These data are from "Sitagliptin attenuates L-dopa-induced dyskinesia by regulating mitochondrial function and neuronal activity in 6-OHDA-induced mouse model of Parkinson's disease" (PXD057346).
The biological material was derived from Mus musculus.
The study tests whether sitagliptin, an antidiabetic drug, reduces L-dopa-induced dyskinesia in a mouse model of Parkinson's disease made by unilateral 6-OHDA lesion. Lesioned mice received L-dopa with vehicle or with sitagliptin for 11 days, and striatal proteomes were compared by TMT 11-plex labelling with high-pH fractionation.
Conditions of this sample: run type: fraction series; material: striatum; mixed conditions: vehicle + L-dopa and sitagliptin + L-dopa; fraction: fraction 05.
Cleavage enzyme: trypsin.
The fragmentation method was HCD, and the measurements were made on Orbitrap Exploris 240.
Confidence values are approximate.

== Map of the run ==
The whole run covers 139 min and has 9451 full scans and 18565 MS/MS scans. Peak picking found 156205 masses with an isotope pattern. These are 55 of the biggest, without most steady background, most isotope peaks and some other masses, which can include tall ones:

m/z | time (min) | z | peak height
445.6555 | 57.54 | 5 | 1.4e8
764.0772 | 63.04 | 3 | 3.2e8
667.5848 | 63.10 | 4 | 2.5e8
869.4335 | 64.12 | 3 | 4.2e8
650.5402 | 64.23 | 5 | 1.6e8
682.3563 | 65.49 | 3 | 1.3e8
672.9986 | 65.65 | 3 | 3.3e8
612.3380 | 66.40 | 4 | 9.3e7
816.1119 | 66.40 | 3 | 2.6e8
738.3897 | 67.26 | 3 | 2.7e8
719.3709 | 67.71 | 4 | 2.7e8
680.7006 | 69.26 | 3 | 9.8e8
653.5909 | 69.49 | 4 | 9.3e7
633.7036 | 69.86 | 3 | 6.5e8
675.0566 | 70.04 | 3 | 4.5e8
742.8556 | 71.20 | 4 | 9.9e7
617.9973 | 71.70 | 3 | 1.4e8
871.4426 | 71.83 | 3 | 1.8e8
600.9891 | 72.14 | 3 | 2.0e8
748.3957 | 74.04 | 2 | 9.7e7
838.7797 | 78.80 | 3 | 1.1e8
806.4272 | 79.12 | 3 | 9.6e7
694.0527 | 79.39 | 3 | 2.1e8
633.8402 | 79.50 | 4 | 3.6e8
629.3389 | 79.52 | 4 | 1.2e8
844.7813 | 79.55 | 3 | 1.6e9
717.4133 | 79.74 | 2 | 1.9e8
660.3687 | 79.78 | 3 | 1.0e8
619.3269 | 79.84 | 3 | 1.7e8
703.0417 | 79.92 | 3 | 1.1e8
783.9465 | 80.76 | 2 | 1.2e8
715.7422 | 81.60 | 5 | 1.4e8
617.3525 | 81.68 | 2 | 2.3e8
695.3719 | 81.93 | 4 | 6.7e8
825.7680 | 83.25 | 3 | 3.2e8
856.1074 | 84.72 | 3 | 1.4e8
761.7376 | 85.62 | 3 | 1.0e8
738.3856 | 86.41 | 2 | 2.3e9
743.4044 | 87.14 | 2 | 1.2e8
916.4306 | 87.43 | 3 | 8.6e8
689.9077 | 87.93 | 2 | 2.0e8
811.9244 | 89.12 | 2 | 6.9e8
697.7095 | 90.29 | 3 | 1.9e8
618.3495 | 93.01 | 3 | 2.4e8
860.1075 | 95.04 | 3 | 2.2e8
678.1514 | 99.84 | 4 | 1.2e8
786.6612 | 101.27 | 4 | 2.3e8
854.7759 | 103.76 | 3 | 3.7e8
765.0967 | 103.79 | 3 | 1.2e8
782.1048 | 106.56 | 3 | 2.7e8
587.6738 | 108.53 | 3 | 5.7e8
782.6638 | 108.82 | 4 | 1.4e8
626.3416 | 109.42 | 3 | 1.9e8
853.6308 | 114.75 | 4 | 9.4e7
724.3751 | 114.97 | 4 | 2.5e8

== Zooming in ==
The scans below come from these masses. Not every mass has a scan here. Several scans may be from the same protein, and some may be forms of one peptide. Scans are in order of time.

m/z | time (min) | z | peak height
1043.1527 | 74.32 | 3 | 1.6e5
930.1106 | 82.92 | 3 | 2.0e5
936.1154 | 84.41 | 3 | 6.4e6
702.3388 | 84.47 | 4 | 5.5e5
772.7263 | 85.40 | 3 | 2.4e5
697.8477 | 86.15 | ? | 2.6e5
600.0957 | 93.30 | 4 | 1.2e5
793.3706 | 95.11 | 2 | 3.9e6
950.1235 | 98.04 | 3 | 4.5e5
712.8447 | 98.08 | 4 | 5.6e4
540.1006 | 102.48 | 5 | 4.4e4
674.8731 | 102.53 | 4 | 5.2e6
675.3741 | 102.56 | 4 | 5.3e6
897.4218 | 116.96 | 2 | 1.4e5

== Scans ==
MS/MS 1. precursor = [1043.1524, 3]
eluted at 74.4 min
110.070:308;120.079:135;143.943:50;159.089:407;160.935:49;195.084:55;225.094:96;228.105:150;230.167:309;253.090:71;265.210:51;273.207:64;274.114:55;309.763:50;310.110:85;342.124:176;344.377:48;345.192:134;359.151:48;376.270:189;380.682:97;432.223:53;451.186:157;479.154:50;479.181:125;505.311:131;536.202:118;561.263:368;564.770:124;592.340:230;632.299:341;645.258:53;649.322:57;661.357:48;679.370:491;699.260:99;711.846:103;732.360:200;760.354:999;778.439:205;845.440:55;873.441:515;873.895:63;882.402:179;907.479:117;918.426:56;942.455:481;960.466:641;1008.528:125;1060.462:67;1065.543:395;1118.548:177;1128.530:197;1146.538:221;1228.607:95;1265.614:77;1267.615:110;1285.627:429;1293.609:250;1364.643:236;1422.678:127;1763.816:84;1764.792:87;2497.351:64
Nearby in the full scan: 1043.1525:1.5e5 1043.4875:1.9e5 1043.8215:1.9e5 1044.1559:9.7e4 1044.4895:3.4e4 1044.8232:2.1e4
Explained peaks:
376.270 y1 +K[TMT6plex]
505.311 y2 +E
592.340 y3 +S
679.370 y4 +S
778.439 y5 +V
907.479 y6 +E
1008.528 y7 +T
1065.543 y8 +G
1228.607 y9 +Y
1285.627 y10 +G
1422.678 y11 +H
711.846 y11^2
1763.816 y14 +PED
882.402 y14^2
345.192 b1 +[TMT6plex]-D
432.223 b2 +S
561.263 b3 +E
632.299 b4 +A
760.354 b5 +Q
873.441 b6 +I
960.466 b7 +S
1146.538 b8 +W
1293.609 b9 +F
1364.643 b10 +A
1060.462 b17^2
661.357 y4-H2O
1267.615 y10-H2O
873.895 y14-NH3^2
942.455 b7-H2O
1128.530 b8-H2O
732.360 a5
845.440 a6
1118.548 a8
1265.614 a9
195.084 internal HG
225.094 internal DH-CO
253.090 internal DH
274.114 internal SW
310.110 internal DHG
342.124 internal PED
479.181 internal PEDH
536.202 internal PEDHG
699.260 internal PEDHGY
110.070 imm H
120.079 imm F
159.089 imm W
230.167 whole tag
Candidates:
* [TMT6plex]-DSEAQISWFAPEDHGYGTEVSSEK[TMT6plex] 0.99
From: ATP-dependent DNA/RNA helicase DHX36 (Dhx36, Q8VHK9)

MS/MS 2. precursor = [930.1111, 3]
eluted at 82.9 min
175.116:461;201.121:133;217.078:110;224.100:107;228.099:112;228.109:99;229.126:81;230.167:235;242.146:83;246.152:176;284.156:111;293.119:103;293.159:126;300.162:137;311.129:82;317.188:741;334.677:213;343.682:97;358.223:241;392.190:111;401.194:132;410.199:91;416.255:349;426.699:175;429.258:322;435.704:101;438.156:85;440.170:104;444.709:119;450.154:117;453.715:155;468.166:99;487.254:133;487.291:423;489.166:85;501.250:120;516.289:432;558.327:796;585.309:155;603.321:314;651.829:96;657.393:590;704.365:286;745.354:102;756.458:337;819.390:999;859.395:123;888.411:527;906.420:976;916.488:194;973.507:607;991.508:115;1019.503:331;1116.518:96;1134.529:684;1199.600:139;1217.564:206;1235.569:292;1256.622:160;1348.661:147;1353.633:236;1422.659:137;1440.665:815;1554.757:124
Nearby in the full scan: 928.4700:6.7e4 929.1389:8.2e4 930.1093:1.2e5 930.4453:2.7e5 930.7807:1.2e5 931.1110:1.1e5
Explained peaks:
175.116 y1 +R
246.152 y2 +A
317.188 y3 +A
416.255 y4 +V
487.291 y5 +A
558.327 y6 +A
657.393 y7 +V
756.458 y8 +V
916.488 y9 +C[Carbamidomethyl]
973.507 y10 +G
487.254 y10^2
1199.600 y12 +PE
1256.622 y13 +G
1353.633 y14 +N[Ammonia-loss]
1440.665 y15 +S
358.223 b2 +[TMT6plex]-GA
429.258 b3 +A
516.289 b4 +S
603.321 b5 +S
704.365 b6 +T
819.390 b7 +D
906.420 b8 +S
1019.503 b9 +L
1134.529 b10 +D
1235.569 b11 +T
1348.661 b12 +L
229.126 y2-NH3
300.162 y3-NH3
1422.659 y15-H2O
585.309 b5-H2O
888.411 b8-H2O
1116.518 b10-H2O
1217.564 b11-H2O
991.508 a9
201.121 internal SL
217.078 internal TD
242.146 internal VAA
230.167 whole tag
Candidates:
* [TMT6plex]-GAASSTDSLDTLSN[Ammonia-loss]GPEGC[Carbamidomethyl]VVAAVAAR 0.75
From: Neurofilament heavy polypeptide (Nefh, P19246), if the peptide is right

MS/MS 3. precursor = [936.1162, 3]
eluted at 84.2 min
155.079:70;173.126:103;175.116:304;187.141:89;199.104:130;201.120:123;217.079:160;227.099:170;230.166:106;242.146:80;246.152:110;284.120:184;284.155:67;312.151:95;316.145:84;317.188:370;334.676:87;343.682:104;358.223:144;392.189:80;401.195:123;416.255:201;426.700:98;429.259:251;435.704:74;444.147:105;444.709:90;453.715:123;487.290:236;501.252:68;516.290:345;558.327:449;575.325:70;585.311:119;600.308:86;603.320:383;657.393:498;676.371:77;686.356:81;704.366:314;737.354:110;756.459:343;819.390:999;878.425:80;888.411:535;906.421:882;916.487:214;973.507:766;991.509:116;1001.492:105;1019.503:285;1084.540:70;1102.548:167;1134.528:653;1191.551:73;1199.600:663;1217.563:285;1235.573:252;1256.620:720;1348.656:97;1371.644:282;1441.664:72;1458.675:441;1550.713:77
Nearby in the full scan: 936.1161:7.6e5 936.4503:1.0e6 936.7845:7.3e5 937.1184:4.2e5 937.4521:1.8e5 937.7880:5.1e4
Explained peaks:
175.116 y1 +R
246.152 y2 +A
317.188 y3 +A
416.255 y4 +V
487.290 y5 +A
558.327 y6 +A
657.393 y7 +V
756.459 y8 +V
916.487 y9 +C[Carbamidomethyl]
973.507 y10 +G
1102.548 y11 +E
1199.600 y12 +P
600.308 y12^2
1256.620 y13 +G
1371.644 y14 +N[Deamidated]
1458.675 y15 +S
358.223 b2 +[TMT6plex]-GA
429.259 b3 +A
516.290 b4 +S
603.320 b5 +S
704.366 b6 +T
819.390 b7 +D
906.421 b8 +S
1019.503 b9 +L
1134.528 b10 +D
1235.573 b11 +T
1348.656 b12 +L
1550.713 b14 +SN[Deamidated]
1084.540 y11-H2O
585.311 b5-H2O
686.356 b6-H2O
888.411 b8-H2O
1001.492 b9-H2O
1217.563 b11-H2O
575.325 a5
676.371 a6
878.425 a8
991.509 a9
155.079 internal GP
173.126 internal SL-CO
199.104 internal PE-CO
201.120 internal SL
217.079 internal TD
227.099 internal PE
242.146 internal VAA
284.120 internal GPE
316.145 internal DSL
444.147 internal PEGC[Carbamidomethyl]
230.166 whole tag
Candidates:
* [TMT6plex]-GAASSTDSLDTLSN[Deamidated]GPEGC[Carbamidomethyl]VVAAVAAR 0.99
From: Neurofilament heavy polypeptide (Nefh, P19246)

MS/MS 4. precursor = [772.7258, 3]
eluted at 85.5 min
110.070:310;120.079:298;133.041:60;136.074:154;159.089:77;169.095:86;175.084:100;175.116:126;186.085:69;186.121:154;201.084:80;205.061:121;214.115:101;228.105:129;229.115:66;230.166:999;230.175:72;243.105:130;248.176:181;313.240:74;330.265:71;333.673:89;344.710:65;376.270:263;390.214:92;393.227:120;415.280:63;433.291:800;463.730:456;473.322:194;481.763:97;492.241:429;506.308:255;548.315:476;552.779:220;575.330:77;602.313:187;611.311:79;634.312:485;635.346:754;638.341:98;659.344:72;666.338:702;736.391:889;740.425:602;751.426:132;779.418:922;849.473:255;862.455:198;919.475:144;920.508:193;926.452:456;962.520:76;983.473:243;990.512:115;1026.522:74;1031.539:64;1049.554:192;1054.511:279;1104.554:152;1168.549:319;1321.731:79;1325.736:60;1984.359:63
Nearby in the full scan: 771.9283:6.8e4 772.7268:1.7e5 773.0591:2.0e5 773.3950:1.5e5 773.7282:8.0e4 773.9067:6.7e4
Explained peaks:
376.270 y1 +K[TMT6plex]
433.291 y2 +G
548.315 y3 +D
635.346 y4 +S
736.391 y5 +T
849.473 y6 +L
920.508 y7 +A
1049.554 y8 +E
393.227 b1 +[TMT6plex]-Y
506.308 b2 +L
666.338 b3 +C[Carbamidomethyl]
779.418 b4 +L
926.452 b5 +M[Oxidation]
983.473 b6 +G
1054.511 b7 +A
1168.549 b8 +N
415.280 y2-H2O
1031.539 y8-H2O
862.455 b5-CH4SO
919.475 b6-CH4SO
990.512 b7-CH4SO
1104.554 b8-CH4SO
638.341 a3
751.426 a4
186.085 internal AN
186.121 internal NV-CO
201.084 internal EA
205.061 internal M[Oxidation]G
214.115 internal NV
229.115 internal VE
243.105 internal GAN
133.041 imm C(cam)
136.074 imm Y
230.166 whole tag
Candidates:
* [TMT6plex]-YLC[Carbamidomethyl]LM[Oxidation]GANVEALTSDGK[TMT6plex] 0.99
From: Death-associated protein kinase 1 (Dapk1, Q80YE7)

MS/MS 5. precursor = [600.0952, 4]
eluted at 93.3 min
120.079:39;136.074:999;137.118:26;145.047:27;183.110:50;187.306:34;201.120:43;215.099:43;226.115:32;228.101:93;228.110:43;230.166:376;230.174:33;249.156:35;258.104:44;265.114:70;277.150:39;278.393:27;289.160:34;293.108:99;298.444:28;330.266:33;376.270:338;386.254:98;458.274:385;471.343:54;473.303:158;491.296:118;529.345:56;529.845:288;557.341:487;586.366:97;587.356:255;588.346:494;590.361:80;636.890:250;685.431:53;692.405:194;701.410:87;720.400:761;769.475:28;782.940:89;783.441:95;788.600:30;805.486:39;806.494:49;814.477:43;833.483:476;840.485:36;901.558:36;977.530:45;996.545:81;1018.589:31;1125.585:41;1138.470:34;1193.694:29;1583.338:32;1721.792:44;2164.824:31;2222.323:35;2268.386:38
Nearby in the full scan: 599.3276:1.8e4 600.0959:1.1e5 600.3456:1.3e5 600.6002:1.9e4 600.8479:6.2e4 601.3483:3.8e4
Explained peaks:
376.270 y1 +K[TMT6plex]
491.296 y2 +D
588.346 y3 +P
473.303 y4^2 +K[TMT6plex]
529.845 y5^2 +I
587.356 y6^2 +D
636.890 y7^2 +V
701.410 y8^2 +E
782.940 y9^2 +Y
458.274 b2 +[TMT6plex]-ID
557.341 b3 +V
720.400 b4 +Y
833.483 b5 +L
996.545 b6 +Y
1125.585 b7 +E
692.405 y8-H2O^2
529.345 a3
805.486 a5
215.099 internal DV
249.156 internal YL-CO
265.114 internal YE-CO
277.150 internal YL
293.108 internal YE
471.343 internal IK[TMT6plex]
586.366 internal DIK[TMT6plex]
685.431 internal VDIK[TMT6plex]
136.074 imm Y
230.166 whole tag
783.441 y9^2 13C
Candidates:
* [TMT6plex]-IDVYLYEVDIK[TMT6plex]PDK[TMT6plex] 0.99
From: Protein argonaute-3 (Ago3, Q8CJF9)

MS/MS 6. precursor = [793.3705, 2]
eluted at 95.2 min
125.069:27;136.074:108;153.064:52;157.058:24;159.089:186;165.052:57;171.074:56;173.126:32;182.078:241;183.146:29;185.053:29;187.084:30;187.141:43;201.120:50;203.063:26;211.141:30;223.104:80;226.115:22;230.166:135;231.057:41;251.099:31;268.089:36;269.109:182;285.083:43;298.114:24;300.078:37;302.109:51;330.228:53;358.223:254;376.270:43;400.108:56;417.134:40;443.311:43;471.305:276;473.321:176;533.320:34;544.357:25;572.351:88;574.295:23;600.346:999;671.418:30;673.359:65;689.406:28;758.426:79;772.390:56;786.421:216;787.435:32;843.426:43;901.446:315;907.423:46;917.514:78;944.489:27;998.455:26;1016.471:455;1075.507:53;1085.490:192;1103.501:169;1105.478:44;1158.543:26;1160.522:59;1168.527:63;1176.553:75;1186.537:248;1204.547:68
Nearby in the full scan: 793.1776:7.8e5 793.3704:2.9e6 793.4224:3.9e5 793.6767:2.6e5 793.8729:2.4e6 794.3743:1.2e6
Explained peaks:
182.078 y1 +Y
269.109 y2 +S
358.223 b1 +[TMT6plex]-Q
471.305 b2 +L
600.346 b3 +E
786.421 b4 +W
901.446 b5 +D
1016.471 b6 +D
1103.501 b7 +S
1204.547 b8 +T
251.099 y2-H2O
998.455 b6-H2O
1085.490 b7-H2O
1186.537 b8-H2O
330.228 a1
443.311 a2
572.351 a3
758.426 a4
1075.507 a7
1176.553 a8
173.126 internal LS-CO
185.053 internal DS-H2O
201.120 internal LS
203.063 internal DS
231.057 internal DD
302.109 internal WD
417.134 internal WDD
136.074 imm Y
159.089 imm W
230.166 whole tag
Candidates:
* [TMT6plex]-QLEWDDSTLSY 0.99
From: Calsyntenin-1 (Clstn1, Q9EPL2)

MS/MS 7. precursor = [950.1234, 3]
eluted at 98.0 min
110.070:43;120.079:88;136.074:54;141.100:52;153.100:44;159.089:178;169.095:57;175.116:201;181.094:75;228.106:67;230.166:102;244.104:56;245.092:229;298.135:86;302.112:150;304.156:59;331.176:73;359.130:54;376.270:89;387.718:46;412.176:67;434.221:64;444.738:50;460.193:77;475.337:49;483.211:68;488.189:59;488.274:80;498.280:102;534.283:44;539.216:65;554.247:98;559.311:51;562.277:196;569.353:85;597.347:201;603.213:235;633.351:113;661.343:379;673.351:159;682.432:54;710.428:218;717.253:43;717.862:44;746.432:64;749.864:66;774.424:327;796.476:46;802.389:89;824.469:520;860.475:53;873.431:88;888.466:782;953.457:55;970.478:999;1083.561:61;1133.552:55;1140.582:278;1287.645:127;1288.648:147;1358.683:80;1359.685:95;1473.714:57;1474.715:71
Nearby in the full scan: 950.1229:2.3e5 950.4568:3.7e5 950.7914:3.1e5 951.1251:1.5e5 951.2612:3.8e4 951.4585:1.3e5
Explained peaks:
175.116 y1 +R
304.156 y2 +E
488.274 y4 +AI
559.311 y5 +A
673.351 y6 +N
802.389 y7 +E
873.431 y8 +A
970.478 y9 +P
1083.561 y10 +L
1140.582 y11 +G
1287.645 y12 +F
1358.683 y13 +A
1473.714 y14 +D
434.221 b2 +[TMT6plex]-GM[Oxidation]
562.277 b3 +Q
661.343 b4 +V
774.424 b5 +I
888.466 b6 +N
953.457 y9-NH3
498.280 b3-CH4SO
597.347 b4-CH4SO
710.428 b5-CH4SO
824.469 b6-CH4SO
534.283 a3
633.351 a4
746.432 a5
860.475 a6
141.100 internal PA-CO
169.095 internal PA
244.104 internal GW
245.092 internal PM[Oxidation]
298.135 internal PAE
302.112 internal PM[Oxidation]G
359.130 internal NPM[Oxidation]
412.176 internal PAEN
483.211 internal PAENA
488.189 internal PM[Oxidation]GW
554.247 internal PAENAA
603.213 internal PM[Oxidation]GWD
120.079 imm F
159.089 imm W
230.166 whole tag
1288.648 y12 13C
1359.685 y13 13C
1474.715 y14 13C
Candidates:
* [TMT6plex]-GM[Oxidation]QVINPM[Oxidation]GWDAFGLPAENAAIER 0.99
From: Probable leucine--tRNA ligase, mitochondrial (Lars2, Q8VDC0)

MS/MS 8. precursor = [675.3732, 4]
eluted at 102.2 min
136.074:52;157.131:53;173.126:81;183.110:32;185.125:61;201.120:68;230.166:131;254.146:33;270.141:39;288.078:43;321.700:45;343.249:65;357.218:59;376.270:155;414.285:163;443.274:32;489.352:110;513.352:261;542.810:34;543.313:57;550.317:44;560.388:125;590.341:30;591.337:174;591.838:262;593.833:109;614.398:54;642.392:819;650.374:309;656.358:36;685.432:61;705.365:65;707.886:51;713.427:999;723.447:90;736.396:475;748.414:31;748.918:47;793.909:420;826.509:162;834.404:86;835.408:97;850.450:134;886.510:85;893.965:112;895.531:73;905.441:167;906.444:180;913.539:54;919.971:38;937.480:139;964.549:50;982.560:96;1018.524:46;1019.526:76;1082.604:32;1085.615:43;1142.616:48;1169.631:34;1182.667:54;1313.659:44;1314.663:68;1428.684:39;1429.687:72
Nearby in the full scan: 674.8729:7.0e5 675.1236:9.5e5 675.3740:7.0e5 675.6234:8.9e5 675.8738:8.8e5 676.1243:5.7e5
Explained peaks:
542.810 y7^2
591.337 y8^2 +P
443.274 b2 +[TMT6plex]-NV
590.341 b3 +F
705.365 b4 +D
834.404 b5 +E
905.441 b6 +A
1018.524 b7 +I
230.166 whole tag
543.313 y7^2 13C
591.838 y8^2 13C
835.408 b5 13C
906.444 b6 13C
1019.526 b7 13C
Candidates:
* [TMT6plex]-NVFDEAILAALEPPETQPK[TMT6plex]R as its M+2 isotope 0.80
* [TMT6plex]-NVFDEAILAALEPPETQ[Deamidated]PK[TMT6plex]R as its M+1 isotope 0.05
From: a variant or close relative of Cell division control protein 42 homolog (Cdc42, P60766)

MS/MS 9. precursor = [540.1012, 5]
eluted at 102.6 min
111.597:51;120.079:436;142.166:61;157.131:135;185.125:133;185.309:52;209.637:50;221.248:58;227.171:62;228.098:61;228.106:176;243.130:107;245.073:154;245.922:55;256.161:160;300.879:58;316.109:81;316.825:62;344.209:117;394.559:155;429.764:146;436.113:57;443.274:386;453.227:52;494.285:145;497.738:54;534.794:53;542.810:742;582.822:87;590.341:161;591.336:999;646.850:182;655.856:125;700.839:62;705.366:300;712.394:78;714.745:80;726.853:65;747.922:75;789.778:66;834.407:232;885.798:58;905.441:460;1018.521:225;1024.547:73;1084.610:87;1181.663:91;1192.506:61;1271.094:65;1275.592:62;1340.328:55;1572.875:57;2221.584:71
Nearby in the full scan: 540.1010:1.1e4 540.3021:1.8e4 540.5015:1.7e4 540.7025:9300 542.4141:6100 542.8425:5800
Explained peaks:
429.764 y5^2
494.285 y6^2 +E
1084.610 y7 +P
542.810 y7^2
1181.663 y8 +P
591.336 y8^2
394.559 y8^3
655.856 y9^2 +E
712.394 y10^2 +L
747.922 y11^2 +A
344.209 b1 +[TMT6plex]-N
443.274 b2 +V
590.341 b3 +F
705.366 b4 +D
834.407 b5 +E
905.441 b6 +A
1018.521 b7 +I
582.822 y8-NH3^2
646.850 y9-H2O^2
157.131 internal AI-CO
185.125 internal AI
227.171 internal IL
243.130 internal LE
245.073 internal DE
256.161 internal LAA
316.109 internal DEA
120.079 imm F
Candidates:
* [TMT6plex]-NVFDEAILAALEPPETQPK[TMT6plex]R 0.99
From: a variant or close relative of Cell division control protein 42 homolog (Cdc42, P60766)

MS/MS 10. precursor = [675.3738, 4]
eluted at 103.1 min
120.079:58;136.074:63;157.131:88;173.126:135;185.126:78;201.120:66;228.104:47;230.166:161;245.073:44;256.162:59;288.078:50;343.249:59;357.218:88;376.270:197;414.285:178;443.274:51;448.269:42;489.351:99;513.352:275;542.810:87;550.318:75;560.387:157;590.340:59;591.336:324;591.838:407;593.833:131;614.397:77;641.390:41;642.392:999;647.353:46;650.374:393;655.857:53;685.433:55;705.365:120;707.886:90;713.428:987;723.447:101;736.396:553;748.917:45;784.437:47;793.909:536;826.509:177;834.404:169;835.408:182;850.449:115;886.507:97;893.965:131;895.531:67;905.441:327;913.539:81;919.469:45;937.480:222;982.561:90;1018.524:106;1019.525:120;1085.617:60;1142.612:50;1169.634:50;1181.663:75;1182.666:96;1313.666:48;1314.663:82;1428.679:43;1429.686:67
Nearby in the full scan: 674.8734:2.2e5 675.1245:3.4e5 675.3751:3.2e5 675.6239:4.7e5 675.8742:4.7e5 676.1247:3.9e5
Explained peaks:
542.810 y7^2
1181.663 y8 +P
591.336 y8^2
655.857 y9^2 +E
443.274 b2 +[TMT6plex]-NV
590.340 b3 +F
705.365 b4 +D
834.404 b5 +E
905.441 b6 +A
1018.524 b7 +I
120.079 imm F
230.166 whole tag
591.838 y8^2 13C
835.408 b5 13C
1019.525 b7 13C
1182.666 y8 13C
Candidates:
* [TMT6plex]-NVFDEAILAALEPPETQPK[TMT6plex]R as its M+2 isotope 0.90
From: a variant or close relative of Cell division control protein 42 homolog (Cdc42, P60766)

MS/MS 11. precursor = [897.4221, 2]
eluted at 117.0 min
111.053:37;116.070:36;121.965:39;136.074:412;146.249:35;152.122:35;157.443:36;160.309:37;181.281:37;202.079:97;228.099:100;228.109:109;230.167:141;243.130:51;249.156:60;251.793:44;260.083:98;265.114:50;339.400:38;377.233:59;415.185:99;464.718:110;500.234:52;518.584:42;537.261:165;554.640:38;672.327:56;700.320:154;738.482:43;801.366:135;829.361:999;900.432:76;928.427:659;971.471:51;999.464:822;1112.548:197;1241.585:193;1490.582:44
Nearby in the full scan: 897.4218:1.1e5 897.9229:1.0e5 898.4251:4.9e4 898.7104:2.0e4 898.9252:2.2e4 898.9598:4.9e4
Explained peaks:
377.233 b1 +[TMT6plex]-F
537.261 b2 +C[Carbamidomethyl]
700.320 b3 +Y
829.361 b4 +E
928.427 b5 +V
999.464 b6 +A
1112.548 b7 +L
1241.585 b8 +E
260.083 y3-NH3
672.327 a3
801.366 a4
900.432 a5
971.471 a6
202.079 internal NS
243.130 internal LE
136.074 imm Y
230.167 whole tag
Candidates:
* [TMT6plex]-FC[Carbamidomethyl]YEVALEYLNSG 0.99
From: Receptor-type tyrosine-protein phosphatase mu (Ptprm, P28828)

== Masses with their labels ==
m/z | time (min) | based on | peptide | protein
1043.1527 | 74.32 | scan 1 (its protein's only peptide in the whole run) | [TMT6plex]-DSEAQISWFAPEDHGYGTEVSSEK[TMT6plex] | Dhx36 (rests on one peptide)
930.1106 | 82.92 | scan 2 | [TMT6plex]-GAASSTDSLDTLSN[Ammonia-loss]GPEGC[Carbamidomethyl]VVAAVAAR (uncertain) | Nefh, if the peptide is right
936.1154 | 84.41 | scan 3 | [TMT6plex]-GAASSTDSLDTLSN[Deamidated]GPEGC[Carbamidomethyl]VVAAVAAR | Nefh
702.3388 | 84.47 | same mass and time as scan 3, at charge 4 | [TMT6plex]-GAASSTDSLDTLSN[Deamidated]GPEGC[Carbamidomethyl]VVAAVAAR | Nefh
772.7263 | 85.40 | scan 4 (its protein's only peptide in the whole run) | [TMT6plex]-YLC[Carbamidomethyl]LM[Oxidation]GANVEALTSDGK[TMT6plex] | Dapk1 (rests on one peptide)
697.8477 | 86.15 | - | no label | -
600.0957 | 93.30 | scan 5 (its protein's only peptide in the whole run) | [TMT6plex]-IDVYLYEVDIK[TMT6plex]PDK[TMT6plex] | Ago3 (rests on one peptide)
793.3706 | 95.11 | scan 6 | [TMT6plex]-QLEWDDSTLSY | Clstn1
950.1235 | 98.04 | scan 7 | [TMT6plex]-GM[Oxidation]QVINPM[Oxidation]GWDAFGLPAENAAIER | Lars2
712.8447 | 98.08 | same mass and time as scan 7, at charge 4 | [TMT6plex]-GM[Oxidation]QVINPM[Oxidation]GWDAFGLPAENAAIER | Lars2
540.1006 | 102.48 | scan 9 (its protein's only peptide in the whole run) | [TMT6plex]-NVFDEAILAALEPPETQPK[TMT6plex]R | a variant or close relative of Cdc42 (rests on one peptide)
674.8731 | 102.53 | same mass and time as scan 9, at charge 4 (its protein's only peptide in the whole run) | [TMT6plex]-NVFDEAILAALEPPETQPK[TMT6plex]R | a variant or close relative of Cdc42 (rests on one peptide)
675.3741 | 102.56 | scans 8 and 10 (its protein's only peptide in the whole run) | [TMT6plex]-NVFDEAILAALEPPETQPK[TMT6plex]R as its M+2 isotope | a variant or close relative of Cdc42 (rests on one peptide)
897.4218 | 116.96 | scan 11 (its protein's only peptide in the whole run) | [TMT6plex]-FC[Carbamidomethyl]YEVALEYLNSG | Ptprm (rests on one peptide)